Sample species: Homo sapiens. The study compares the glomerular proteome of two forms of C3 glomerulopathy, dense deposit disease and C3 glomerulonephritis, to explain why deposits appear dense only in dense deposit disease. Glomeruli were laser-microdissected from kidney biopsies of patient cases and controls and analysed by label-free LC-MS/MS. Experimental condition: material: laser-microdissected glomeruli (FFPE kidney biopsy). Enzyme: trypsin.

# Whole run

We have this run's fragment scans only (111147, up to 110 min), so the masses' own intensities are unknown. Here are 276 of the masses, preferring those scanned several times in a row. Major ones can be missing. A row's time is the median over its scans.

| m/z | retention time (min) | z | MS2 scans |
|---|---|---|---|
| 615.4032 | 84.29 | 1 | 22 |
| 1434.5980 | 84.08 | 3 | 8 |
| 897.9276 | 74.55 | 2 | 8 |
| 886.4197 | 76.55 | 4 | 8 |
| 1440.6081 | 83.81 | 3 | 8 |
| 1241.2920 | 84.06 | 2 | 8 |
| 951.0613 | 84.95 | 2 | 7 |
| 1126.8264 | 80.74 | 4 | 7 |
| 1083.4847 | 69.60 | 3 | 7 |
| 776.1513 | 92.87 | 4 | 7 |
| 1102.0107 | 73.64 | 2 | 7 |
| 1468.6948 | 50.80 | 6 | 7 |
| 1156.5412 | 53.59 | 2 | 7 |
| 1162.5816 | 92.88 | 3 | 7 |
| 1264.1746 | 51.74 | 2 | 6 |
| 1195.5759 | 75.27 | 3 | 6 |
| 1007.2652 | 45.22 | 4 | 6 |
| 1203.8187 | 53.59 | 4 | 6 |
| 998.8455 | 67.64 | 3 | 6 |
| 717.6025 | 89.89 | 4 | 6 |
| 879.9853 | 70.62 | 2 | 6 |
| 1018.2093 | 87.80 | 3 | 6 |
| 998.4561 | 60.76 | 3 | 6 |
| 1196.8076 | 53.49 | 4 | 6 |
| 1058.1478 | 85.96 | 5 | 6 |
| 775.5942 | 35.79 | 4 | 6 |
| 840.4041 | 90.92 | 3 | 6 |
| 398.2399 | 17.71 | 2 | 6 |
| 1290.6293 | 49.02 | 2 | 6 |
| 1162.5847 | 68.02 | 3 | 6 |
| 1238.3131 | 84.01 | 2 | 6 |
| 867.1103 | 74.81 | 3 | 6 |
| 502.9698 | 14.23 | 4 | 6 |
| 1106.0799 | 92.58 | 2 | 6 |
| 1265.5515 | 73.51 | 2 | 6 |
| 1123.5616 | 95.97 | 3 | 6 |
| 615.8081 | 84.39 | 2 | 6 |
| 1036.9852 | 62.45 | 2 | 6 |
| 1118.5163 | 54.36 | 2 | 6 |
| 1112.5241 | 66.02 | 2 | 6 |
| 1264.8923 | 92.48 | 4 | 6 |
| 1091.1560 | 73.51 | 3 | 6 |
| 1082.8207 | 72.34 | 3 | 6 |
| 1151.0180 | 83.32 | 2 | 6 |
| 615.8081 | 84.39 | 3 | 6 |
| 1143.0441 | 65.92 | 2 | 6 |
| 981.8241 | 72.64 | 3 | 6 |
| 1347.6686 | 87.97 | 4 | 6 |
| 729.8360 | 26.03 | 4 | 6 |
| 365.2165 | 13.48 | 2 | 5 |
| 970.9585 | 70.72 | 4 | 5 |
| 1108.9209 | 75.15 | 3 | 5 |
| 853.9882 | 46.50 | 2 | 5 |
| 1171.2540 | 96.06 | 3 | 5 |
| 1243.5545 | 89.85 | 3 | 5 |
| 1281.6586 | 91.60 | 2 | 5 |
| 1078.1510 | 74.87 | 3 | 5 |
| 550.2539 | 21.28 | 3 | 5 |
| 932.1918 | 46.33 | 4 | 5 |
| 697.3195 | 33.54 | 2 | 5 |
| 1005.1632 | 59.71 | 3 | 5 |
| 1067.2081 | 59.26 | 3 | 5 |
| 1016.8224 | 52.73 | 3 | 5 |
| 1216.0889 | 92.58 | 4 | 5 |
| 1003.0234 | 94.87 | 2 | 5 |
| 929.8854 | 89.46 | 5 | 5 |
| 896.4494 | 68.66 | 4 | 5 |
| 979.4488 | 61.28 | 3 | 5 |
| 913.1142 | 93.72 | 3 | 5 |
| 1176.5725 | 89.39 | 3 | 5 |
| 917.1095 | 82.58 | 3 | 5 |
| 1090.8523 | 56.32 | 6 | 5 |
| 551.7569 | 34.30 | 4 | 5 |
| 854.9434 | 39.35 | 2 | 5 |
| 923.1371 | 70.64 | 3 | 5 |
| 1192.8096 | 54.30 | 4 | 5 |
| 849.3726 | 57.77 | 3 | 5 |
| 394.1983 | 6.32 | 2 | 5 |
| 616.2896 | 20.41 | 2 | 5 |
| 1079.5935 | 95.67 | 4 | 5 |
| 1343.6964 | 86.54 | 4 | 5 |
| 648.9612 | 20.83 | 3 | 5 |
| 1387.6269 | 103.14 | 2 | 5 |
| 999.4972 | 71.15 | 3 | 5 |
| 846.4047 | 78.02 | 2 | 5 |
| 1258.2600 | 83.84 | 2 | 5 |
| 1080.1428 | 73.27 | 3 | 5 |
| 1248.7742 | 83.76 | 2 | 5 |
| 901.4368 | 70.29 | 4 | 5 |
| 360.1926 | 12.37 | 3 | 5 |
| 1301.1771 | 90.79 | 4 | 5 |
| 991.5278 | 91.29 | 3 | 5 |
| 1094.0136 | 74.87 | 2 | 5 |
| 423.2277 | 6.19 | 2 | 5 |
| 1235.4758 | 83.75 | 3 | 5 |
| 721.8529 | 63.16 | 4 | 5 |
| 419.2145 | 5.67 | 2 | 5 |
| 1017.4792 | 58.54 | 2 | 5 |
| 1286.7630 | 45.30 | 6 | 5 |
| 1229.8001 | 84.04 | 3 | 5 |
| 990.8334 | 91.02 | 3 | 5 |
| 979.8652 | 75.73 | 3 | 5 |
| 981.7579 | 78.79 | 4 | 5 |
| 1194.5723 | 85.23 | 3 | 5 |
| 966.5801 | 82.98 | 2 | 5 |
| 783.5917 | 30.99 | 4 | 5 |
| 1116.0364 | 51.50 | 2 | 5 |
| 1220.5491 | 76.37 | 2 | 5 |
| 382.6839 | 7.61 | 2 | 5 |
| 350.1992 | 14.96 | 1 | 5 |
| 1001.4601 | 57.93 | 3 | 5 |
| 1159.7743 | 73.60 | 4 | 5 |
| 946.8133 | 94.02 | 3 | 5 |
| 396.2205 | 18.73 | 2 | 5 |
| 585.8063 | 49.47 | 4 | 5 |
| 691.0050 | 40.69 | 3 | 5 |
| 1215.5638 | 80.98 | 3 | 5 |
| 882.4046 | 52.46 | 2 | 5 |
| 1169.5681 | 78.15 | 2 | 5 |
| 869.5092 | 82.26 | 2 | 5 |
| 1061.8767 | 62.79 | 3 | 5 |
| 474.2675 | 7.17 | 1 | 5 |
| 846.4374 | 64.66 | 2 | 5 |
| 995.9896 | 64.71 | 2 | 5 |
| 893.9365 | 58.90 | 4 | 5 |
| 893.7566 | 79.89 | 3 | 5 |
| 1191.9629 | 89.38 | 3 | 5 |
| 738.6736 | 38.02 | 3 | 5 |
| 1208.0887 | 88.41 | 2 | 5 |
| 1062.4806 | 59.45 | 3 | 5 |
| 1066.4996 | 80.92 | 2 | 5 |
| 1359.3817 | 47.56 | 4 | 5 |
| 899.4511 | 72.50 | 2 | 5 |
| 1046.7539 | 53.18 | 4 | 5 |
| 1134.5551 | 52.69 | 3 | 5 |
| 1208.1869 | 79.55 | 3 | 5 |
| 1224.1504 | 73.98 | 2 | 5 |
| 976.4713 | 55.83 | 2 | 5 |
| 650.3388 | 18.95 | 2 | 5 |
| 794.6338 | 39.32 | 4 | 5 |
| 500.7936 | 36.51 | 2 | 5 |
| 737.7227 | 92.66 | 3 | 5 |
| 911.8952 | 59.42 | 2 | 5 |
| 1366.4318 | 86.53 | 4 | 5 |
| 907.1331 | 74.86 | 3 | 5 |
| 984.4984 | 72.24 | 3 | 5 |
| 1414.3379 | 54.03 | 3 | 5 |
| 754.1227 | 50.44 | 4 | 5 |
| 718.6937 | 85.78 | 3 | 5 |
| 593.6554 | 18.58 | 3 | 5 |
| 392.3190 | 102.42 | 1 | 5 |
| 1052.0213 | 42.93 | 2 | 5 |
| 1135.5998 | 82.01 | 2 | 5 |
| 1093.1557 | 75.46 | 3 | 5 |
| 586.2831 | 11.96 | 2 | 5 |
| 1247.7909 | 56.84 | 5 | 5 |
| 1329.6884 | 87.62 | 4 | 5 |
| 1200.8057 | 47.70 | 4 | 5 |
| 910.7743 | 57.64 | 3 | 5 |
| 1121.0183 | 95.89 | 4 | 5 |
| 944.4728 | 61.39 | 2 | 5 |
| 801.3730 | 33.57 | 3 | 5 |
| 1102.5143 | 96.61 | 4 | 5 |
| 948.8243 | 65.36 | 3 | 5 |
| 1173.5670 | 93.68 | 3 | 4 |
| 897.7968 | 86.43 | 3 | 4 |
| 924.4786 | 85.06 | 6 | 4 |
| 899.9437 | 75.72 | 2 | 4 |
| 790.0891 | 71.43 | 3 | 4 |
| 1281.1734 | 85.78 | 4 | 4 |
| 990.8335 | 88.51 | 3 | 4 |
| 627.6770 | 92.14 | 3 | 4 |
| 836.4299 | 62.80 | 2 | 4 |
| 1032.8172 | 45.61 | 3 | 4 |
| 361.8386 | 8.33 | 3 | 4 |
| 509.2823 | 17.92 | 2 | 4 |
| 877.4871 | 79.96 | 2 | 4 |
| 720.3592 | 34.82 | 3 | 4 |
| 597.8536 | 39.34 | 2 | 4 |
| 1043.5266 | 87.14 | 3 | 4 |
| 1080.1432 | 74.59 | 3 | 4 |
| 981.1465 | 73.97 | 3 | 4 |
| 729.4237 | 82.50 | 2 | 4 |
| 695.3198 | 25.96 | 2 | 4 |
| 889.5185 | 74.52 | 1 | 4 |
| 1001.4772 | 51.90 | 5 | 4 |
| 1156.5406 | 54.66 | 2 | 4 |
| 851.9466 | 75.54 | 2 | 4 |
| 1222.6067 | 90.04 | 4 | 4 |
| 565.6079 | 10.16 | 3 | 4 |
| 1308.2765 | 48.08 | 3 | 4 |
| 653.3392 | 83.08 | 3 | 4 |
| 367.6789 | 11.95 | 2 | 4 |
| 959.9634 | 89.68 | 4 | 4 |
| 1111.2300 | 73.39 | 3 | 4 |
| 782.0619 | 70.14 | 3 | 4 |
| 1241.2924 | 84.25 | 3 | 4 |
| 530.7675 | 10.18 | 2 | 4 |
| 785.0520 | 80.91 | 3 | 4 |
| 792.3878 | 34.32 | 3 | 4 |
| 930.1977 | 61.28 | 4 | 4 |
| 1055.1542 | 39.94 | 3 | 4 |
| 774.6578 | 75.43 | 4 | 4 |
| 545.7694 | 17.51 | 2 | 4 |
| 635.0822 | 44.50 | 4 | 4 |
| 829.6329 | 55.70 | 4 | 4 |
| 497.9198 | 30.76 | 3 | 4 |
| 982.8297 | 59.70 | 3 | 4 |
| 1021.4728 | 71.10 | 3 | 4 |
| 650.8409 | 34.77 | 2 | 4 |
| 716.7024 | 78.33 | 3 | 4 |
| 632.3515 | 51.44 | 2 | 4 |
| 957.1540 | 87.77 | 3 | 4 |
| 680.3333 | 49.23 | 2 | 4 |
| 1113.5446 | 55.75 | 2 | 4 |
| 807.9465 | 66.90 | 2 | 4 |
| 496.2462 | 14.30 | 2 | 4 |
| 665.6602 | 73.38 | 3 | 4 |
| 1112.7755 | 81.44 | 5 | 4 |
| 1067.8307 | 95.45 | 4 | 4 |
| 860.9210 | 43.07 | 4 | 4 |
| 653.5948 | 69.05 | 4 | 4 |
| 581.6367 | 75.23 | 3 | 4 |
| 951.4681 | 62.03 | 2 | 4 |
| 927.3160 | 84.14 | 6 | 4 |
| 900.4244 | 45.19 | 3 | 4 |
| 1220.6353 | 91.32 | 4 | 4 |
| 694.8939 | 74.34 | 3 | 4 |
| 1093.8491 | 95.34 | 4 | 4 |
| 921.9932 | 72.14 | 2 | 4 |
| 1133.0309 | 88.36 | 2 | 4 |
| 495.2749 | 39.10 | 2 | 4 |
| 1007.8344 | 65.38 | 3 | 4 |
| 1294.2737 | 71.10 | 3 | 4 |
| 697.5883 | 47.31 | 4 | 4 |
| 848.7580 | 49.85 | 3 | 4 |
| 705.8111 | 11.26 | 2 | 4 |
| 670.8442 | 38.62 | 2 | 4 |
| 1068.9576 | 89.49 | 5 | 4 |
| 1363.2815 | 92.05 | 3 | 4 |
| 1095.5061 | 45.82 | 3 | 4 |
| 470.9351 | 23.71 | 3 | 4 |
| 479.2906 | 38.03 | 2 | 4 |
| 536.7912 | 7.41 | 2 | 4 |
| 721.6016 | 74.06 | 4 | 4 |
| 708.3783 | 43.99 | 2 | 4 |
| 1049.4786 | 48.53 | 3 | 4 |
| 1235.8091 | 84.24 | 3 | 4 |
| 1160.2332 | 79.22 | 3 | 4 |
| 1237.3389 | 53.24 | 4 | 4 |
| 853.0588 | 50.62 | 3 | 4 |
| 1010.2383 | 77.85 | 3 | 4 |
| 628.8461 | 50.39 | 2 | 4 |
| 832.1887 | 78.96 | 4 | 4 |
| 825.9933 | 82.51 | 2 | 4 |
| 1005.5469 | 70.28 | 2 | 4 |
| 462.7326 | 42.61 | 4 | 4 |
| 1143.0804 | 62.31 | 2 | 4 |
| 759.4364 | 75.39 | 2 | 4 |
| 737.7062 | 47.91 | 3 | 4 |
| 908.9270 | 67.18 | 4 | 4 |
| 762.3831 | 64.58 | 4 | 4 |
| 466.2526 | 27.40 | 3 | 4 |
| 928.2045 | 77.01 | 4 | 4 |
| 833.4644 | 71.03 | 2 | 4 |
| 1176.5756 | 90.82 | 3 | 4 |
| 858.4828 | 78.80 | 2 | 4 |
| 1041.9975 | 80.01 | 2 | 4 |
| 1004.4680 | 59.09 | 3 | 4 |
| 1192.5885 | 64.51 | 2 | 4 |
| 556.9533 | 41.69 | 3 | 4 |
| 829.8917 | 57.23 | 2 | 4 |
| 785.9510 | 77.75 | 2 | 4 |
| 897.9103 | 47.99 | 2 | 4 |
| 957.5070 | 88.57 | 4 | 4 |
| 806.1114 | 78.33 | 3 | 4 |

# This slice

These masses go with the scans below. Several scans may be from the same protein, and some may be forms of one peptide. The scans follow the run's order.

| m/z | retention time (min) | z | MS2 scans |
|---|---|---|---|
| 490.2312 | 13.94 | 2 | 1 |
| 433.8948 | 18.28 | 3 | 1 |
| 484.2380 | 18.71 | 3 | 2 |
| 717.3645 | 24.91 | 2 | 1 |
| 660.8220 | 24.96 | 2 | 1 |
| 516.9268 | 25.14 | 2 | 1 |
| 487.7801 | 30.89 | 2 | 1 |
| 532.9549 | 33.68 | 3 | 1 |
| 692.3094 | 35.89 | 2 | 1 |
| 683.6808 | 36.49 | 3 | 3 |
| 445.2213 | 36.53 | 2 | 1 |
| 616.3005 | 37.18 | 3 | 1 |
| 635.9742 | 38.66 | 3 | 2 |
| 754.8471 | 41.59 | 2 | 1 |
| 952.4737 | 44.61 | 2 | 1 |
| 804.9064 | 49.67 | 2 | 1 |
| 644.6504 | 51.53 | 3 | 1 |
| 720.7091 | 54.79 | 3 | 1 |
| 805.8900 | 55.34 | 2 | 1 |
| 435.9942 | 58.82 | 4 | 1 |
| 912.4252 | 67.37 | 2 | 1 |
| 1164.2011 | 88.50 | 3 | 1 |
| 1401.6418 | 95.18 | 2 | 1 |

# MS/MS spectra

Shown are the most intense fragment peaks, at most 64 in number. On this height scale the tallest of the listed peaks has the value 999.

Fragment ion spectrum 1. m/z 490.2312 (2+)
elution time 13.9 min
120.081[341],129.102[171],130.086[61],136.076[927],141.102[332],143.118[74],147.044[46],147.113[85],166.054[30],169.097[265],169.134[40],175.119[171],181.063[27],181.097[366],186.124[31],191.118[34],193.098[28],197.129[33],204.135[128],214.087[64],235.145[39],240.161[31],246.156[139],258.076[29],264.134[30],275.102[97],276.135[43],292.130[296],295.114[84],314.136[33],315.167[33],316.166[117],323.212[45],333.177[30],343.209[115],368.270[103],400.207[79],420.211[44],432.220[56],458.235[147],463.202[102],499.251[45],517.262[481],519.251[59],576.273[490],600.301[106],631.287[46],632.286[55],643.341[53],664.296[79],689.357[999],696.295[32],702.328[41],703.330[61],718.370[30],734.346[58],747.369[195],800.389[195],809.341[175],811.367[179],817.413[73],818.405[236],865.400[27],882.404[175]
Annotated peaks: y(5) 517.262 | immonium F 120.081 | a(2) 141.102 | b(2) 169.097 | y(8)-CH4SO 818.405 | y(7)-CH4SO 747.369 | y(7) 811.367 | y(8) 882.404 | y(1)-H2O 129.102 | p-CH4SO++ 458.235 | y(2) 204.135 | b(3) 316.166 | y(6)-CH4SO 600.301 | b(4) 463.202 | y(1) 147.113 | y(6) 664.296 | y(1)-NH3 130.086 | y(5)-H2O 499.251 | y(4) 420.211 | PSE internal 314.136 | y(3)-H2O 315.167 | y(2)-H2O 186.124 | y(3) 333.177
Match: PAFM(ox)PSEGK
Estimated confidence: high, 99%
Protein: Alpha-actinin-4 (ACTN4, O43707) (or a close relative)

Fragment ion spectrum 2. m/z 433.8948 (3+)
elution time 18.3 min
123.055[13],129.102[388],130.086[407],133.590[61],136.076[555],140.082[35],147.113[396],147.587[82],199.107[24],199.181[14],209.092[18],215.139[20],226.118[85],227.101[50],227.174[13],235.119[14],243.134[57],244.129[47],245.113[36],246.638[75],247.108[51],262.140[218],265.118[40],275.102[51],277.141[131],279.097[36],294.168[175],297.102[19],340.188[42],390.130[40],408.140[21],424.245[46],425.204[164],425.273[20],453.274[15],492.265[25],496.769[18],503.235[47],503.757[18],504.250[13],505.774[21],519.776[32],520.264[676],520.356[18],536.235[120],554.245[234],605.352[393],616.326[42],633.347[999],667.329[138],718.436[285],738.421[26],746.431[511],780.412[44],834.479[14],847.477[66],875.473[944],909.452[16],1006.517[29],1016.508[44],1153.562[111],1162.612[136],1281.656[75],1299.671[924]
Annotated peaks: b(5) 633.347 | b(7) 875.473 | p 1299.671 | b(4) 520.264 | immonium Y 136.076 | b(6) 746.431 | y(1)-NH3 130.086 | y(1) 147.113 | a(5) 605.352 | y(1)-H2O 129.102 | a(6) 718.436 | y(4) 554.245 | y(2) 262.140 | b(2) 294.168 | y(3) 425.204 | y(5) 667.329 | y(9) 1162.612 | b(2)-NH3 277.141 | y(4)-H2O 536.235 | b(9) 1153.562 | b(2)++ 147.587 | a(7) 847.477 | EL internal 243.134 | PE internal 227.101 | b(4)-NH3 503.235 | y(2)-H2O 244.129 | y(6) 780.412 | PEL internal 340.188 | b(5)-NH3 616.326 | EYD-H2O internal 390.130 | YD internal 279.097 | y(2)-NH3 245.113 | b(8)++ 519.776 | y(8) 1006.517 | a(4) 492.265 | PE-CO internal 199.107 | EYD internal 408.140 | EL-CO internal 215.139 | PE-H2O internal 209.092 | y(8)++ 503.757 | y(7) 909.452 | PELI internal 453.274 | LI-CO internal 199.181 | LI internal 227.174
Match: HRPELIEYDK
Estimated confidence: high, 99%
Protein: Alpha-actinin-4 (ACTN4, O43707)

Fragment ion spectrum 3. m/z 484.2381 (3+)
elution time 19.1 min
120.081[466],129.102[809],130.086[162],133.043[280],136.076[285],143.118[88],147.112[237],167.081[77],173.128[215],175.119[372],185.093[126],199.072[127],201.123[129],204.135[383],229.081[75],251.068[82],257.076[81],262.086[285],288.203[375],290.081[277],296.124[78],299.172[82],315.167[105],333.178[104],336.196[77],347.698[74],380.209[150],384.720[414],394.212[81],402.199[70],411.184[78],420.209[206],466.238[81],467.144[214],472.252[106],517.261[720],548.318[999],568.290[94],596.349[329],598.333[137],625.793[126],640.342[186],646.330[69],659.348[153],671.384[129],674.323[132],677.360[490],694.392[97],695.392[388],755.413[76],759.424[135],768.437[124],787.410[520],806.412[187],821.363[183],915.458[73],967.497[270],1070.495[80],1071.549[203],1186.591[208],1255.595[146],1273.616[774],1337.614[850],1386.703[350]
Annotated peaks: y(12) 1337.614 | y(1)-H2O 129.102 | y(12)-CH4SO 1273.616 | y(5) 517.261 | b(7) 787.410 | immonium F 120.081 | y(2) 204.135 | b(9)-CH4SO 967.497 | y(1) 147.112 | a(2) 173.128 | y(11)-CH4SO 1186.591 | y(4) 420.209 | b(6) 640.342 | y(1)-NH3 130.086 | b(2) 201.123 | y(11)++ 625.793 | b(4) 472.252 | y(3)-H2O 315.167 | y(3) 333.178 | y(10)++ 568.290 | b(7)++ 394.212 | y(9)-CH4SO 915.458 | y(4)-H2O 402.199
Match: ISN(deam)RPAFM(ox)PSEGK
Estimated confidence: low, 50%
Competing matches: LSN(deam)RPAFM(ox)PSEGK [low, 50%]
Protein: Alpha-actinin-4 (ACTN4, O43707) (or a close relative)

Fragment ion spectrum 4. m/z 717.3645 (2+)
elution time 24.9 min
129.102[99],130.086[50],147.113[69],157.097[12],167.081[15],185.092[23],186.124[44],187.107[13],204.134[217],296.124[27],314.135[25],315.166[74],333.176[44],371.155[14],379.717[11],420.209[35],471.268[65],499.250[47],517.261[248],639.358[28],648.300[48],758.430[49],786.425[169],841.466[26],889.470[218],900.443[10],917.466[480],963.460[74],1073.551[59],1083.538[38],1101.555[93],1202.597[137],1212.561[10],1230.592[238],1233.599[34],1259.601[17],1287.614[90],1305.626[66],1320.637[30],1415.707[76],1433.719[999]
Annotated peaks: p 1433.719 | b(8) 917.466 | y(5) 517.261 | b(11) 1230.592 | a(8) 889.470 | y(2) 204.134 | b(7) 786.425 | a(11) 1202.597 | y(1)-H2O 129.102 | b(10) 1101.555 | b(12) 1287.614 | b(3) 315.166 | y(9) 963.460 | y(1) 147.113 | b(4) 471.268 | a(10) 1073.551 | y(1)-NH3 130.086 | a(7) 758.430 | y(6) 648.300 | y(5)-H2O 499.250 | y(2)-H2O 186.124 | y(3) 333.176 | b(10)-H2O 1083.538 | y(4) 420.209 | y(11) 1233.599 | y(12) 1320.637 | b(6) 639.358 | PSE-H2O internal 296.124 | PSE internal 314.135 | PS internal 185.092 | PS-H2O internal 167.081 | PSEG internal 371.155 | y(2)-NH3 187.107 | PS-CO internal 157.097 | b(8)-NH3 900.443
Match: ISNRPAFMPSEGK
Estimated confidence: low, 50%
Competing matches: LSNRPAFMPSEGK [low, 50%]
Protein: Alpha-actinin-4 (ACTN4, O43707) (or a close relative)

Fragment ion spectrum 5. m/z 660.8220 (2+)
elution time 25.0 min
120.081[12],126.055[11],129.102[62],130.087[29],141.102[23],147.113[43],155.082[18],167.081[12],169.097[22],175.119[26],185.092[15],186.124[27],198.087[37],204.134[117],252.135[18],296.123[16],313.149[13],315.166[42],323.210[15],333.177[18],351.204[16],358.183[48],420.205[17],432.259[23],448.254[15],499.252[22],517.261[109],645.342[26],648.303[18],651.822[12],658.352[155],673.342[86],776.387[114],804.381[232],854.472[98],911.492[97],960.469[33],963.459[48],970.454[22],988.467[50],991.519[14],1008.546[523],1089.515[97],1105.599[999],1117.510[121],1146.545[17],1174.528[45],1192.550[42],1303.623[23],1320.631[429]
Compared with scan 1, the neutral mass is about 341.18 Da heavier. The peaks in common include scan 1's y(1), y(2), y(3), y(4) and y(5). Moved by the same mass: that scan's b(4) to 804.381 (b(7) here).
Annotated peaks: p 1320.631 | b(7) 804.381 | b(10) 1117.510 | y(2) 204.134 | a(7) 776.387 | y(5) 517.261 | a(10) 1089.515 | b(6) 673.342 | y(1)-H2O 129.102 | b(9) 988.467 | y(9) 963.459 | b(3) 358.183 | b(11) 1174.528 | y(1) 147.113 | y(3)-H2O 315.166 | a(9) 960.469 | y(1)-NH3 130.087 | y(2)-H2O 186.124 | a(6) 645.342 | b(9)-H2O 970.454 | y(5)-H2O 499.252 | y(6) 648.303 | y(3) 333.177 | y(4) 420.205 | immonium F 120.081 | p-H2O++ 651.822
Match: SNRPAFMPSEGK
Estimated confidence: high, 99%
Protein: Alpha-actinin-4 (ACTN4, O43707) (or a close relative)

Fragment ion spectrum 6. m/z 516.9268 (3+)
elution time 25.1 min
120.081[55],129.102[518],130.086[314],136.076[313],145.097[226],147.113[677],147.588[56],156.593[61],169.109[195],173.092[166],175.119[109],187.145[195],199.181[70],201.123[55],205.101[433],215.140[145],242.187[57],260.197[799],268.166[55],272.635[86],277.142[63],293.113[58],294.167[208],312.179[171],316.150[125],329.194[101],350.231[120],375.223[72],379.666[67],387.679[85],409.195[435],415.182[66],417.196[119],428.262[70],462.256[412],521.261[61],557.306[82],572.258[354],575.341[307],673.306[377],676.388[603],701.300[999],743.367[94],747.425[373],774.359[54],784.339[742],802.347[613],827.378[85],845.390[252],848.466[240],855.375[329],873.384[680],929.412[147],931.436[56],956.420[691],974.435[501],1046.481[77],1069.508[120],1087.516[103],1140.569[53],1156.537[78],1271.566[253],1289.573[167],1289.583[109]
Annotated peaks: b(5) 701.300 | y(2) 260.197 | b(6)-H2O 784.339 | b(8)-H2O 956.420 | b(7) 873.384 | y(1) 147.113 | b(6) 802.347 | y(6) 676.388 | y(1)-H2O 129.102 | b(8) 974.435 | b(3) 409.195 | b(3)++ 205.101 | y(4) 462.256 | a(5) 673.306 | y(7) 747.425 | b(4) 572.258 | b(7)-H2O 855.375 | y(1)-NH3 130.086 | immonium Y 136.076 | y(5) 575.341 | b(11)-H2O 1271.566 | a(7) 845.390 | y(8) 848.466 | TA-CO internal 145.097 | b(2) 294.167 | TL-CO internal 187.145 | b(11) 1289.573 | TA internal 173.092 | TL internal 215.140 | LSD internal 316.150 | b(9)-H2O 1069.508 | TLSD internal 417.196 | b(9) 1087.516 | b(10)-H2O 1156.537 | y(3) 375.223 | b(2)-NH3 277.142 | YE internal 293.113 | y(2)-H2O 242.187 | b(2)++ 147.588 | LS internal 201.123 | a(6) 774.359 | y(10) 1140.569
Match: HRDYETATLSDIK
Estimated confidence: high, 99%
Protein: Alpha-actinin-4 (ACTN4, O43707)

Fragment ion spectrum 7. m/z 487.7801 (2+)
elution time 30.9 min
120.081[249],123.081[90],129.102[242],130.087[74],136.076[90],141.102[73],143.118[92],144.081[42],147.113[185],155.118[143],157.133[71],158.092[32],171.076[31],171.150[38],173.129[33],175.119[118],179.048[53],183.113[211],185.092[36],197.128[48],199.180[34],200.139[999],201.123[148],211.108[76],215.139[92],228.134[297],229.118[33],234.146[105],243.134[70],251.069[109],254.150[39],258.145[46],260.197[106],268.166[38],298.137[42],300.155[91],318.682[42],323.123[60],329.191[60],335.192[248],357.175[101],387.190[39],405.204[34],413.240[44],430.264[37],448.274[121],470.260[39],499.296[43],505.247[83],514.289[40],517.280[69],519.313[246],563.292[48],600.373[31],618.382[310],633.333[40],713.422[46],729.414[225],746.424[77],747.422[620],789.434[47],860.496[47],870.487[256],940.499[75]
Annotated peaks: a(2) 200.139 | y(7) 747.422 | y(6) 618.382 | b(2) 228.134 | y(3) 335.192 | y(5) 519.313 | y(1)-H2O 129.102 | y(7)-H2O 729.414 | y(1) 147.113 | Q(deam)V-CO internal 201.123 | y(4) 448.274 | y(2) 234.146 | b(3) 357.175 | LT internal 215.139 | Q(deam)VA internal 300.155 | b(2)-NH3 211.108 | y(1)-NH3 130.087 | LQ(deam) internal 243.134 | LT-H2O internal 197.128 | y(8) 860.496 | LQ(deam)VA internal 413.240 | y(4)-H2O 430.264 | Q(deam)V internal 229.118 | y(6)-H2O 600.373
Match: NLQ(deam)VALTSK
Estimated confidence: high, 99%
Protein: Collagen alpha-3(VI) chain (COL6A3, P12111)

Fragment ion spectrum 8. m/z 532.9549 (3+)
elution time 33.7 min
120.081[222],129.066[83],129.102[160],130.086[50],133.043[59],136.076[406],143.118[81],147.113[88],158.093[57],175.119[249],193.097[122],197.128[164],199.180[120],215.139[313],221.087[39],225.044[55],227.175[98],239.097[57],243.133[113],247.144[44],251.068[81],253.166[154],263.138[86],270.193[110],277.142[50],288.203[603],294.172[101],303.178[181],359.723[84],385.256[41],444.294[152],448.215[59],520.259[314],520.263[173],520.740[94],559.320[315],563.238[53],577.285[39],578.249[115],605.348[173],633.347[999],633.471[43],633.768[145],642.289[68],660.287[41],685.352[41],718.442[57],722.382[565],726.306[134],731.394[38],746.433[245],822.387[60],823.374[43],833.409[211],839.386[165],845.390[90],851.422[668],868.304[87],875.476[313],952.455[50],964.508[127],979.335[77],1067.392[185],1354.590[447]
Against scan 2, this peptide measures about 297.18 Da heavier. Shared peaks include scan 2's b(4), b(5), b(6) and b(7). Shifted by that mass: that scan's y(1) to 444.294 (y(3) here), y(2) to 559.320 (y(4) here), y(3) to 722.382 (y(5) here), y(4) to 851.422 (y(6) here), y(5) to 964.508 (y(7) here).
Annotated peaks: b(5) 633.347 | y(6) 851.422 | y(2) 288.203 | y(5) 722.382 | immonium Y 136.076 | y(4) 559.320 | EL-CO internal 215.139 | b(7) 875.476 | y(1) 175.119 | b(6) 746.433 | y(6)-H2O 833.409 | b(4) 520.263 | a(5) 605.348 | y(3) 444.294 | y(7) 964.508 | LI-CO internal 199.180 | EL internal 243.133 | y(2)-H2O 270.193 | LI internal 227.175 | y(1)-NH3 158.093 | b(2)-NH3 277.142 | b(9)++ 577.285
Match: HRPELIEYDK(fo)LR
Estimated confidence: fairly high, 90%
Protein: Alpha-actinin-4 (ACTN4, O43707)

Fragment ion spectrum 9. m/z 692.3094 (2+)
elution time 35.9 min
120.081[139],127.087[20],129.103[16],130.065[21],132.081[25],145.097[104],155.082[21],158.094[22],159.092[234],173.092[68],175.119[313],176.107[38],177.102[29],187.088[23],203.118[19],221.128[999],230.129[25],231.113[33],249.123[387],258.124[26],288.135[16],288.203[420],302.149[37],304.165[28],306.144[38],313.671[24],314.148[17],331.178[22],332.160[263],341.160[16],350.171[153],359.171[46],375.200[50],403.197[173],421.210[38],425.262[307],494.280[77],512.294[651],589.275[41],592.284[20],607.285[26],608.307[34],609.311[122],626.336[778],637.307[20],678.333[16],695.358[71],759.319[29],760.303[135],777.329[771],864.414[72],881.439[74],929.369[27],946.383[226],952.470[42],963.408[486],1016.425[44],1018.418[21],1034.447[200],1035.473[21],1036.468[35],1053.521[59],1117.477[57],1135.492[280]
Annotated peaks: a(2) 221.128 | y(5) 626.336 | y(6) 777.329 | y(4) 512.294 | y(7) 963.408 | y(2) 288.203 | b(2) 249.123 | y(1) 175.119 | y(3) 425.262 | y(9) 1135.492 | b(3)-H2O 332.160 | immonium W 159.092 | y(7)-NH3 946.383 | y(8) 1034.447 | b(4)-H2O 403.197 | b(3) 350.171 | immonium F 120.081 | y(6)-NH3 760.303 | y(5)-NH3 609.311 | TA-CO internal 145.097 | y(4)-H2O 494.280 | TA internal 173.092 | y(9)-H2O 1117.477 | TAW internal 359.171 | b(5)-H2O 589.275 | b(4) 421.210 | b(2)-H2O 231.113 | y(6)-H2O 759.319 | AW internal 258.124 | b(5) 607.285 | AW-CO internal 230.129 | y(5)++ 313.671 | y(1)-NH3 158.094 | TA-H2O internal 155.082 | TAW-H2O internal 341.160
Match: TFTAWC(triox)NSHLR
Estimated confidence: fairly high, 90%
Protein: Alpha-actinin-4 (ACTN4, O43707) (or a close relative)

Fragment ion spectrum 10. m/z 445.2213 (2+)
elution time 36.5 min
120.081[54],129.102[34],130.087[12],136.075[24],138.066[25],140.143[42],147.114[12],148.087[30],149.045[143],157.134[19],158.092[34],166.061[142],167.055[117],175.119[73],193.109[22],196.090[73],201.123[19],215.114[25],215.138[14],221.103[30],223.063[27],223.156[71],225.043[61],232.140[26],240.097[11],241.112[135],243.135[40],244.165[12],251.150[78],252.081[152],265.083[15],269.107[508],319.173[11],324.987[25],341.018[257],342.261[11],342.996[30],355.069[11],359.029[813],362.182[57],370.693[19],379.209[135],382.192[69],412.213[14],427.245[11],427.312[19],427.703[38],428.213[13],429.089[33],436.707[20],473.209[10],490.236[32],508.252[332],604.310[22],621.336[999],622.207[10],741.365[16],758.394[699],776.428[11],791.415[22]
Annotated peaks: y(5) 621.336 | y(6) 758.394 | b(2) 269.107 | y(4) 508.252 | y(3) 379.209 | a(2) 241.112 | HL internal 251.150 | y(1) 175.119 | HL-CO internal 223.156 | b(3) 382.192 | y(3)-NH3 362.182 | immonium F 120.081 | LE internal 243.135 | y(1)-NH3 158.092 | y(4)-H2O 490.236 | y(2) 232.140 | y(2)-NH3 215.114 | y(5)-NH3 604.310 | p-NH3++ 436.707 | y(6)-H2O++ 370.693 | y(6)-NH3 741.365 | LE-CO internal 215.138
Match: MHLEFGR
Estimated confidence: high, 99%
Protein: Collagen alpha-3(VI) chain (COL6A3, P12111)

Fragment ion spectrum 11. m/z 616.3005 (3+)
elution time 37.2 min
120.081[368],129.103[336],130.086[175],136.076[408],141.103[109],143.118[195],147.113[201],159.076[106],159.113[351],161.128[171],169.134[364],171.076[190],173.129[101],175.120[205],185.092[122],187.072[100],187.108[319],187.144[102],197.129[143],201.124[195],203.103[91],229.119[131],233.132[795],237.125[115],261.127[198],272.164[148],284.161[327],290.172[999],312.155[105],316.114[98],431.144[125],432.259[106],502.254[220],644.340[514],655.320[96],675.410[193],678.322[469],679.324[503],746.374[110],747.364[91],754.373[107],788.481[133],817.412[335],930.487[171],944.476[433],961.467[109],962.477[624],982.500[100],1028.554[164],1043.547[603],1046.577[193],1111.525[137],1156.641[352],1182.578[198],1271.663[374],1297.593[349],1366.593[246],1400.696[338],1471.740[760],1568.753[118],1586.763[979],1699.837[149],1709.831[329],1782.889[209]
Annotated peaks: y(2) 290.172 | y(14) 1586.763 | a(2) 233.132 | y(13) 1471.740 | y(9) 1043.547 | y(8) 944.476 | y(11) 1271.663 | y(10) 1156.641 | y(12) 1400.696 | y(1)-H2O 129.103 | y(4) 502.254 | y(1) 147.113 | b(2) 261.127 | LD-CO internal 201.124 | y(1)-NH3 130.086 | y(15) 1699.837 | y(2)-H2O 272.164 | b(2)-CH4SO 197.129 | LD internal 229.119 | DAED internal 431.144 | y(14)-H2O 1568.753 | DA-CO internal 159.076 | b(3)-CH4SO 312.155 | DA internal 187.072 | DAE internal 316.114 | y(3)++ 203.103
Match: M(ox)LDAEDIVNTARPDE(me)K
Estimated confidence: fairly high, 90%
Protein: Alpha-actinin-4 (ACTN4, O43707)

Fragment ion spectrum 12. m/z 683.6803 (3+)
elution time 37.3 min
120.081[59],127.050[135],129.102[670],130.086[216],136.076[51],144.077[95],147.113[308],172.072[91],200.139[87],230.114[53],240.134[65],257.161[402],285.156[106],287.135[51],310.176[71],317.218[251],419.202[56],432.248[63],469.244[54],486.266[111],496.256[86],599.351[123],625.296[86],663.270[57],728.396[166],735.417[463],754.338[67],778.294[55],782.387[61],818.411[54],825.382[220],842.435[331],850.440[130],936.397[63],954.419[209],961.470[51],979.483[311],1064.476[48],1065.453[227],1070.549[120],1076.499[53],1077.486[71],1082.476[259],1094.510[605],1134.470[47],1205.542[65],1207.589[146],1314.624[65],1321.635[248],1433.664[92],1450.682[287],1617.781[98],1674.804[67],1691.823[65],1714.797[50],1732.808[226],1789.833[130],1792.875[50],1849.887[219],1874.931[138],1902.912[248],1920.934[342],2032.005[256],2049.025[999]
Annotated peaks: p 2049.025 | y(1)-H2O 129.102 | y(9) 1094.510 | y(6) 735.417 | b(3) 257.161 | y(17) 1920.934 | b(8) 842.435 | y(8) 979.483 | y(1) 147.113 | y(12) 1450.682 | y(3) 317.218 | y(11) 1321.635 | b(17) 1902.912 | b(15) 1732.808 | y(16) 1849.887 | y(1)-NH3 130.086 | b(7) 728.396 | y(10) 1207.589 | a(17) 1874.931 | b(16) 1789.833 | y(7) 850.440 | b(6) 599.351 | b(10) 1070.549 | b(5) 486.266 | b(14) 1617.781 | y(12)-NH3 1433.664 | b(2) 200.139 | y(9)-NH3 1077.486 | y(14)-NH3 1674.804 | b(12) 1314.624 | y(14) 1691.823 | b(3)-NH3 240.134 | y(4) 432.248 | y(13)++ 782.387 | b(3)-H2O++ 120.081 | DFR internal 419.202 | b(5)-NH3 469.244 | y(9)-H2O 1076.499 | TQ internal 230.114 | y(8)-H2O 961.470 | GTQ internal 287.135 | y(15) 1792.875 | b(15)-H2O 1714.797
Match: KAGTQIENIDEDFRDGLK
Estimated confidence: high, 99%
Protein: Alpha-actinin-4 (ACTN4, O43707)

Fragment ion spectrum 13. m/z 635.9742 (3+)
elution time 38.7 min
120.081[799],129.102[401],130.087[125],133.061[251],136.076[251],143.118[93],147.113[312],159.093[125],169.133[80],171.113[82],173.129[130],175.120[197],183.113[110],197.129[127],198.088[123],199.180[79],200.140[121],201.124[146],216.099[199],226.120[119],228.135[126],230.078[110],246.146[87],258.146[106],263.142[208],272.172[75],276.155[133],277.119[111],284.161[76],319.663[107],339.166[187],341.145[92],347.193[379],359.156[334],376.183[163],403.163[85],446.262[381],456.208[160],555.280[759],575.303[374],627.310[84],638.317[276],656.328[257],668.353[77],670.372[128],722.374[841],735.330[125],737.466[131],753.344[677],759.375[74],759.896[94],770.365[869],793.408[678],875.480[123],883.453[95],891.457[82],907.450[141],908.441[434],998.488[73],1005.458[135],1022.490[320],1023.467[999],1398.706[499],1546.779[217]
Annotated peaks: y(9) 1023.467 | b(7) 770.365 | y(6) 722.374 | immonium F 120.081 | b(5) 555.280 | y(7) 793.408 | b(7)-NH3 753.344 | y(8) 908.441 | y(1)-H2O 129.102 | y(4) 446.262 | y(3) 347.193 | y(5) 575.303 | b(3) 359.156 | y(1) 147.113 | b(6)-H2O 638.317 | b(6) 656.328 | TN internal 216.099 | b(4) 456.208 | VT internal 201.124 | y(9)-H2O 1005.458 | y(2) 276.155 | VT-CO internal 173.129 | PV internal 197.129 | NL internal 228.135 | y(1)-NH3 130.087 | TN-H2O internal 198.088 | NL-CO internal 200.140 | b(2)-H2O 226.120 | FE internal 277.119 | VT-H2O internal 183.113 | b(6)-H2O++ 319.663 | y(2)-H2O 258.146 | b(8) 883.453 | VA-CO internal 143.118 | b(3)-H2O 341.145 | VA internal 171.113 | PV-CO internal 169.133 | b(9) 998.488
Match: KDDPVTNLN(deam)N(deam)AFEVAEK
Estimated confidence: high, 99%
Protein: Alpha-actinin-4 (ACTN4, O43707)

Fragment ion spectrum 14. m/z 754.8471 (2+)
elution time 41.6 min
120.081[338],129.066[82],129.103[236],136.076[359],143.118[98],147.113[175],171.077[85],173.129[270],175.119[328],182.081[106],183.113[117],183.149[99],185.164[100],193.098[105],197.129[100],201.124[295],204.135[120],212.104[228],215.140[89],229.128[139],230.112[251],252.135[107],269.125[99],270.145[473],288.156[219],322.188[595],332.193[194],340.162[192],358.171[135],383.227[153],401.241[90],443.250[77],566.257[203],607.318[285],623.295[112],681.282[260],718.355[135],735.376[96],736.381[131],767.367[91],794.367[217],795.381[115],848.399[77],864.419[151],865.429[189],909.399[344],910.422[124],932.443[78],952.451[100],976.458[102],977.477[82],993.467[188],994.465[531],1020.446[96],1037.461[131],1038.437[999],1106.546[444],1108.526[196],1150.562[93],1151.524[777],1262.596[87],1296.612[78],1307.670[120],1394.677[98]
Annotated peaks: y(8) 1038.437 | y(9) 1151.524 | y(2) 322.188 | y(7) 909.399 | immonium F 120.081 | y(1) 175.119 | y(5) 681.282 | b(3) 230.112 | b(3)-H2O 212.104 | y(6) 794.367 | y(4) 566.257 | b(4)-H2O 340.162 | b(4) 358.171 | b(2) 129.066
Match: AGTQIEN(deam)IDEDFR
Estimated confidence: high, 99%
Protein: Alpha-actinin-4 (ACTN4, O43707)

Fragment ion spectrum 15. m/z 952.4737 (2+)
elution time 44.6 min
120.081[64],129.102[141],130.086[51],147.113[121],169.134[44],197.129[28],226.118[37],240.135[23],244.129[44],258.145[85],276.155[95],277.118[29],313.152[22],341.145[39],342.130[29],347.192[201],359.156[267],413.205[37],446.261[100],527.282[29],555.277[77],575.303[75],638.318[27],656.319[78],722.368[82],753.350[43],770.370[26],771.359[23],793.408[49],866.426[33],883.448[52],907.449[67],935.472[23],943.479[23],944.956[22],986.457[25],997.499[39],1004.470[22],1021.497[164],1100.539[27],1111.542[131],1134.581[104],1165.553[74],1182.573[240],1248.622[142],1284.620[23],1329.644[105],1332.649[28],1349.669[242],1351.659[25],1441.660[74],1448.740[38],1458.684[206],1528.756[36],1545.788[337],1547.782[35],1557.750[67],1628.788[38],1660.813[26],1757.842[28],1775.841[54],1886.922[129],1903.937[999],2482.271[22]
Against scan 13, this peptide measures about 1.97 Da lighter. Shared peaks include scan 13's b(8), y(1), y(2), y(3), y(4), y(5), y(6) and y(7). Shifted by that mass: scan 13's y(9) to 1021.497.
Annotated peaks: p 1903.937 | y(14) 1545.788 | b(3) 359.156 | y(12) 1349.669 | b(11) 1182.573 | b(13) 1458.684 | y(3) 347.192 | y(9) 1021.497 | y(11) 1248.622 | y(1)-H2O 129.102 | b(10) 1111.542 | y(1) 147.113 | b(12) 1329.644 | y(10) 1134.581 | y(4) 446.261 | y(2) 276.155 | y(2)-H2O 258.145 | y(6) 722.368 | b(6) 656.319 | b(5) 555.277 | y(5) 575.303 | b(13)-NH3 1441.660 | b(11)-NH3 1165.553 | b(14) 1557.750 | y(8) 907.449 | immonium F 120.081 | y(16) 1775.841 | b(8) 883.448 | y(1)-NH3 130.086 | y(7) 793.408 | b(2) 244.129 | PV-CO internal 169.134 | b(3)-H2O 341.145 | b(9) 997.499 | b(15) 1628.788 | y(13) 1448.740 | DPVT internal 413.205 | b(2)-H2O 226.118 | y(14)-NH3 1528.756 | b(8)-NH3 866.426 | FE internal 277.118 | b(3)-NH3 342.130 | a(5) 527.282 | y(12)-NH3 1332.649 | b(16) 1757.842 | PV internal 197.129 | b(6)-H2O 638.318 | y(15) 1660.813 | b(7) 770.370 | y(9)-NH3 1004.470
Match: KDDPVTNLNNAFEVAEK
Estimated confidence: high, 99%
Protein: Alpha-actinin-4 (ACTN4, O43707)

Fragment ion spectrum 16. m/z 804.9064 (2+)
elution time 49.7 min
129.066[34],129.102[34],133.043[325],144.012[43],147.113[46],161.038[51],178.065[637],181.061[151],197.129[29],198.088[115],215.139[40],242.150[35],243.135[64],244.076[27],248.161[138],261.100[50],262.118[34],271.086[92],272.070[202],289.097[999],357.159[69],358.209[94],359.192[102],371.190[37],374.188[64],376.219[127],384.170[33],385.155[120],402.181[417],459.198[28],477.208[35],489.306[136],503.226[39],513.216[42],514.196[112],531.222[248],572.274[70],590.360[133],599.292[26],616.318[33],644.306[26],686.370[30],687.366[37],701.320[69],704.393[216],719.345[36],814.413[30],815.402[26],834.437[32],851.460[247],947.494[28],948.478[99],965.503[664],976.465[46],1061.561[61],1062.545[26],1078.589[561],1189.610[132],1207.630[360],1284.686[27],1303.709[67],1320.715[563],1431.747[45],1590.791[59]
Annotated peaks: b(2) 289.097 | y(8) 965.503 | y(11) 1320.715 | y(9) 1078.589 | b(3) 402.181 | y(10) 1207.630 | a(1) 133.043 | b(4) 531.222 | y(7) 851.460 | y(6) 704.393 | b(2)-NH3 272.070 | y(2) 248.161 | y(4) 489.306 | y(10)-H2O 1189.610 | y(3) 376.219 | b(3)-NH3 385.155 | b(4)-NH3 514.196 | y(3)-NH3 359.192 | y(8)-NH3 948.478 | y(3)-H2O 358.209 | b(2)-H2O 271.086 | LE internal 243.135 | a(3) 374.188 | y(9)-NH3 1061.561 | a(2) 261.100 | y(1) 147.113 | y(12)-NH3 1431.747 | b(4)-H2O 513.216 | TL internal 215.139 | a(4) 503.226 | QLE internal 371.190 | y(6)-NH3 687.366 | NFNT internal 477.208 | QL internal 242.150 | NF internal 262.118 | y(1)-H2O 129.102 | b(3)-H2O 384.170 | y(7)-NH3 834.437 | TL-H2O internal 197.129 | y(8)-H2O 947.494 | b(5) 644.306
Match: C(cam)QLEINFNTLQTK
Estimated confidence: high, 99%
Protein: Alpha-actinin-4 (ACTN4, O43707) (or a close relative)

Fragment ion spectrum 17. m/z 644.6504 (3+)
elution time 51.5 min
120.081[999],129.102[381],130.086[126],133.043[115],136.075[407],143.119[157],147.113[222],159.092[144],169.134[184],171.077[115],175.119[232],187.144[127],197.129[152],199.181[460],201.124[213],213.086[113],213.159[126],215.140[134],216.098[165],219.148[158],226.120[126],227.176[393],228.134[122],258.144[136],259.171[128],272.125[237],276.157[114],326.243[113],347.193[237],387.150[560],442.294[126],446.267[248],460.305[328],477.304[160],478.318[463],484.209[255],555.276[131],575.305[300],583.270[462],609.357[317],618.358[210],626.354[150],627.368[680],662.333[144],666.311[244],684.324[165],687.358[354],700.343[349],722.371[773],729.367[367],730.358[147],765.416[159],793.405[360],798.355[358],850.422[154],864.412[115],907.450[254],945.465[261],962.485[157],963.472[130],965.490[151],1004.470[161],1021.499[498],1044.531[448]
Relative to scan 15, this peptide measures about 28.00 Da heavier. The peaks in common include scan 15's y(2), y(3), y(4), y(5), y(6), y(7), y(8) and y(9). Moved by the same mass: scan 15's b(2) to 272.125, b(3) to 387.150, b(5) to 583.270, b(6) to 684.324, b(7) to 798.355.
Annotated peaks: immonium F 120.081 | y(6) 722.371 | b(3) 387.150 | y(9) 1021.499 | b(5) 583.270 | a(1) 129.102 | y(7) 793.405 | b(7) 798.355 | y(5) 575.305 | b(4) 484.209 | y(8) 907.450 | y(4) 446.267 | b(6)-H2O 666.311 | b(2) 272.125 | y(3) 347.193 | y(1) 147.113 | VT internal 201.124 | PV-CO internal 169.134 | TN internal 216.098 | b(6) 684.324 | y(9)-NH3 1004.470 | PV internal 197.129 | y(2)-H2O 258.144 | a(5) 555.276 | y(1)-NH3 130.086 | NL internal 228.134 | y(2) 276.157 | DP internal 213.086
Match: K(fo)DDPVTNLNNAFEVAEK
Estimated confidence: medium, 75%
Competing matches: (fo)-KDDPVTNLNNAFEVAEK [very low, 15%]
Protein: Alpha-actinin-4 (ACTN4, O43707)

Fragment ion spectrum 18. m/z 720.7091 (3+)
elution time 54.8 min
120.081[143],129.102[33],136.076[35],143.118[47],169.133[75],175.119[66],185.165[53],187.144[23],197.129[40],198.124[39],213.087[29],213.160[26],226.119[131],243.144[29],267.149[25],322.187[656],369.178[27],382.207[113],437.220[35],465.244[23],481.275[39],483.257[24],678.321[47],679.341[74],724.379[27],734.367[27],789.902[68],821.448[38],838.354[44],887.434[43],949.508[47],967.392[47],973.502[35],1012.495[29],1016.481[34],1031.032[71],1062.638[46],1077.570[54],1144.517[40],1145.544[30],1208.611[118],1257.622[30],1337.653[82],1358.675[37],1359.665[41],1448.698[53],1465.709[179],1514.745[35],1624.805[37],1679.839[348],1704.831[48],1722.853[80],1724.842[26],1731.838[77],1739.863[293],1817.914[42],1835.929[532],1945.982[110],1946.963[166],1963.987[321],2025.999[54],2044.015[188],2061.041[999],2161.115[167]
Annotated peaks: none
Match: no peptide assigned

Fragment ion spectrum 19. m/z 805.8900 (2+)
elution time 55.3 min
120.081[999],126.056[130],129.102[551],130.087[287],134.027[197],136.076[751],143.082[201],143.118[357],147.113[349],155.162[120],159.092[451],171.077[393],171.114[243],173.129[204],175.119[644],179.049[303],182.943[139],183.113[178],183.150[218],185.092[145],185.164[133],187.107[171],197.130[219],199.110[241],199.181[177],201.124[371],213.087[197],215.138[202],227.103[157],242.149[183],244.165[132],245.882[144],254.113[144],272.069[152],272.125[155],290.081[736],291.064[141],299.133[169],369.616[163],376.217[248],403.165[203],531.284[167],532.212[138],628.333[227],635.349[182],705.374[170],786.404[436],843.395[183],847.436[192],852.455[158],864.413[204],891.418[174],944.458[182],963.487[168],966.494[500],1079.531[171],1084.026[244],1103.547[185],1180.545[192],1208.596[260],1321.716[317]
Annotated peaks: immonium F 120.081 | b(2) 290.081 | y(1)-H2O 129.102 | y(8) 966.494 | y(1) 147.113 | y(11) 1321.716 | y(1)-NH3 130.087 | y(10) 1208.596 | y(3) 376.217 | b(3) 403.165 | y(6) 705.374 | y(9)-H2O++ 531.284 | y(7) 852.455 | b(2)-H2O 272.069 | b(4) 532.212
Match: C(cam)Q(deam)LEINFN(deam)TLQTK
Estimated confidence: fairly high, 95%
Competing matches: C(cam)Q(deam)LEINFNTLQ(deam)TK [very low, 5%]
Protein: Alpha-actinin-4 (ACTN4, O43707) (or a close relative)

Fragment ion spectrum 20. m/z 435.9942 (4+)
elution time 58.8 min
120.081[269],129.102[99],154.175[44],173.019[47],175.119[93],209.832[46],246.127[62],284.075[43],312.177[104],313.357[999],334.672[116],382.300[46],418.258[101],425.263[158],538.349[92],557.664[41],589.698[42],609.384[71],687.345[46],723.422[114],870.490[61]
Annotated peaks: immonium F 120.081 | y(3) 425.263 | y(6) 723.422 | y(2) 312.177 | y(1) 175.119 | y(4) 538.349 | y(5) 609.384 | y(7) 870.490 | b(6) 687.345
Match: ISWKDGLAFNALIHR
Estimated confidence: high, 99%
Protein: Alpha-actinin-4 (ACTN4, O43707)

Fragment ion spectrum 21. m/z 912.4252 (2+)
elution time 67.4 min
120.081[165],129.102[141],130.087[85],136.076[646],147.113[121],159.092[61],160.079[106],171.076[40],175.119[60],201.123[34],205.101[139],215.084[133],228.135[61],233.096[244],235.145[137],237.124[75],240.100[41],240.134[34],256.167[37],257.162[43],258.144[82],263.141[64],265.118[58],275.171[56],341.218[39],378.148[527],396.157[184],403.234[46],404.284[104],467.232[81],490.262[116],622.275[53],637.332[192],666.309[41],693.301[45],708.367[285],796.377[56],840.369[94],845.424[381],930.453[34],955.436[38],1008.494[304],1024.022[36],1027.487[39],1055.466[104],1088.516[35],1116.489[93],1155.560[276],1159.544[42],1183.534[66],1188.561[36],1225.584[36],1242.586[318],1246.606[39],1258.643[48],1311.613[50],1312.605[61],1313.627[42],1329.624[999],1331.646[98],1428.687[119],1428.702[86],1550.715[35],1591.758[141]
Annotated peaks: y(12) 1329.624 | immonium Y 136.076 | b(3)-H2O 378.148 | y(8) 845.424 | y(11) 1242.586 | y(9) 1008.494 | y(7) 708.367 | y(10) 1155.560 | b(2) 233.096 | y(6) 637.332 | b(3) 396.157 | immonium F 120.081 | y(14) 1591.758 | y(1)-H2O 129.102 | a(2) 205.101 | YV-CO internal 235.145 | b(2)-H2O 215.084 | y(1) 147.113 | y(13) 1428.687 | y(5) 490.262 | b(9) 1116.489 | y(1)-NH3 130.087 | y(2)-NH3 258.144 | TY-CO internal 237.124 | YV internal 263.141 | y(12)-NH3 1312.605 | TY internal 265.118 | y(2) 275.171 | y(14)++ 796.377 | y(12)-H2O 1311.613 | y(4) 403.234 | y(2)-H2O 257.162 | y(11)-NH3 1225.584
Match: MTYVSSFYHAFSGAQK
Estimated confidence: high, 99%
Protein: Alpha-actinin-4 (ACTN4, O43707) (or a close relative)

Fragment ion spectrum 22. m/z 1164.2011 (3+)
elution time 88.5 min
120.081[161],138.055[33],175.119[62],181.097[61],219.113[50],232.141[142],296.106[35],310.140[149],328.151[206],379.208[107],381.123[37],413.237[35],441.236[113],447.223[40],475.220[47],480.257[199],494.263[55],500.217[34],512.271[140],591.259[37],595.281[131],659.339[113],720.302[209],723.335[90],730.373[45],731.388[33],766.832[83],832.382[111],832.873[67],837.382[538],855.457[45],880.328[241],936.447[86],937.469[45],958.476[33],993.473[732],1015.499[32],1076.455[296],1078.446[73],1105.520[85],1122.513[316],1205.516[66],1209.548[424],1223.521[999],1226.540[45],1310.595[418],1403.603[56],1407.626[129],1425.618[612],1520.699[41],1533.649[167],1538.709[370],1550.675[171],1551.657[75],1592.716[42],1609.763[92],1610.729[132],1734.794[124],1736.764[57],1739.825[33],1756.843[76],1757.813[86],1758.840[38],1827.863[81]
Annotated peaks: b(10) 1223.521 | y(9) 993.473 | y(13) 1425.618 | y(7) 837.382 | y(11) 1209.548 | y(12) 1310.595 | y(14) 1538.709 | y(10) 1122.513 | b(9) 1076.455 | b(7) 880.328 | b(6) 720.302 | PTE internal 328.151 | y(4) 480.257 | b(13) 1550.675 | immonium F 120.081 | PTE-H2O internal 310.140 | y(2) 232.141 | PTELA internal 512.271 | y(5) 595.281 | y(13)-H2O 1407.626 | b(15) 1734.794 | PTELAF internal 659.339 | PTEL internal 441.236 | y(3) 379.208 | y(15) 1609.763 | y(6) 723.335 | y(8) 936.447 | y(17) 1827.863 | b(10)-H2O 1205.516 | y(1) 175.119 | b(12)-H2O 1403.603 | AF internal 219.113 | FPTE internal 475.220 | y(15)-NH3 1592.716 | y(14)-H2O 1520.699 | FALD internal 447.223 | b(5) 591.259 | b(3) 381.123 | a(2) 296.106 | PLEC(cam) internal 500.217
Match: C(cam)YGPLEC(cam)PVFPTELAFALDTSEGVNQDTFGR
Estimated confidence: high, 99%
Protein: Collagen alpha-3(VI) chain (COL6A3, P12111)

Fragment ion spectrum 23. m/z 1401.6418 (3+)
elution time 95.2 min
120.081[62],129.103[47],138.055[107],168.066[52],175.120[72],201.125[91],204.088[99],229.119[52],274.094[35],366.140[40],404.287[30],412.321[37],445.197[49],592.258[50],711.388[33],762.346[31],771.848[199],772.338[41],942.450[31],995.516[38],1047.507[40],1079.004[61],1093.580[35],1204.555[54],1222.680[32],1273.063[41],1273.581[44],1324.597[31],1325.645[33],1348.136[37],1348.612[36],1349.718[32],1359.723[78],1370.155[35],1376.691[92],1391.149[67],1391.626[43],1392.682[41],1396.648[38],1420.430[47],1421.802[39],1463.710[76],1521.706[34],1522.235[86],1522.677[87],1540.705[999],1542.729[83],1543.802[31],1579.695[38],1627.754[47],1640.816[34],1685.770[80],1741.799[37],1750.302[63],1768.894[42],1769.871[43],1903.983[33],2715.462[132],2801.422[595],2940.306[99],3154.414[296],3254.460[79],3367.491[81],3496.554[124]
Annotated peaks: y(13) 1540.705 | y(26) 3154.414 | y(29) 3496.554 | y(24) 2940.306 | a(2) 201.125 | y(13)-H2O 1522.677 | y(28) 3367.491 | y(1) 175.120 | immonium F 120.081 | b(2) 229.119 | b(5) 592.258 | b(4) 445.197 | b(21)++ 1273.581 | b(9) 1047.507 | y(13)-NH3++ 762.346
Match: DLTDFLENVLTC(cam)HVC(cam)LDIC(cam)NIDPSC(cam)GFGSWRPSFR with an M+2 precursor
Estimated confidence: medium, 80%
Competing matches: DLTDFLENVLTC(cam)HVC(cam)LDIC(cam)N(deam)IDPSC(cam)GFGSWRPSFR with an M+1 precursor [very low, 5%]
Protein: Collagen alpha-3(VI) chain (COL6A3, P12111)

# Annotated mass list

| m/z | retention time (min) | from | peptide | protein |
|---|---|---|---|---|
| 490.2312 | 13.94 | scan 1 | PAFM(ox)PSEGK | ACTN4 (or a close relative) |
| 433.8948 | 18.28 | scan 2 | HRPELIEYDK | ACTN4 |
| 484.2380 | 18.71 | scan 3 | ISN(deam)RPAFM(ox)PSEGK (I or L uncertain) | ACTN4 (or a close relative) |
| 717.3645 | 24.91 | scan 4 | ISNRPAFMPSEGK (I or L uncertain) | ACTN4 (or a close relative) |
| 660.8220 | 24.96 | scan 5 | SNRPAFMPSEGK | ACTN4 (or a close relative) |
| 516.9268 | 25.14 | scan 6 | HRDYETATLSDIK | ACTN4 |
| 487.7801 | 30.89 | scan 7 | NLQ(deam)VALTSK | COL6A3 |
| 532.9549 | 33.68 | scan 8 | HRPELIEYDK(fo)LR | ACTN4 |
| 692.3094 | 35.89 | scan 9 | TFTAWC(triox)NSHLR | ACTN4 (or a close relative) |
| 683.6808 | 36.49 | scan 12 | KAGTQIENIDEDFRDGLK | ACTN4 |
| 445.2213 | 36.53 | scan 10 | MHLEFGR | COL6A3 |
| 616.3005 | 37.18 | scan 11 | M(ox)LDAEDIVNTARPDE(me)K | ACTN4 |
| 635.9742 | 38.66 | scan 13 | KDDPVTNLN(deam)N(deam)AFEVAEK | ACTN4 |
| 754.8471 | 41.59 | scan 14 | AGTQIEN(deam)IDEDFR | ACTN4 |
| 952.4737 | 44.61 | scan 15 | KDDPVTNLNNAFEVAEK | ACTN4 |
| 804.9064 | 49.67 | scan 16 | C(cam)QLEINFNTLQTK | ACTN4 (or a close relative) |
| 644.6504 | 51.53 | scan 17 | K(fo)DDPVTNLNNAFEVAEK (site uncertain) | ACTN4 |
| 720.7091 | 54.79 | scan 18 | unassigned | - |
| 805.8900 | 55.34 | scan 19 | C(cam)Q(deam)LEINFN(deam)TLQTK (site uncertain) | ACTN4 (or a close relative) |
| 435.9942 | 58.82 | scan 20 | ISWKDGLAFNALIHR | ACTN4 |
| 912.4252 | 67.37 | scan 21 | MTYVSSFYHAFSGAQK | ACTN4 (or a close relative) |
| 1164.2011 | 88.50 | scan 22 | C(cam)YGPLEC(cam)PVFPTELAFALDTSEGVNQDTFGR | COL6A3 |
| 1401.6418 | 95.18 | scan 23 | DLTDFLENVLTC(cam)HVC(cam)LDIC(cam)NIDPSC(cam)GFGSWRPSFR with an M+2 precursor (uncertain) | COL6A3 |

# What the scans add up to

- Scans 1, 2, 3, 4, 5, 6, 8, 9, 11, 12, 13, 14, 15, 16, 17, 19, 20 and 21: 14 peptides of Alpha-actinin-4 (ACTN4, O43707). These scans cover residues 55-83, 190-233, 240-255, 258-273, 351-363, 366-378 and 438-450 of its 911 residues. 6 of the peptides could also come from a close relative.
- Scans 7, 10, 22 and 23: 4 peptides of Collagen alpha-3(VI) chain (COL6A3, P12111). These scans cover residues 1992-1998, 2390-2420, 2475-2483 and 2573-2607 of its 3177 residues.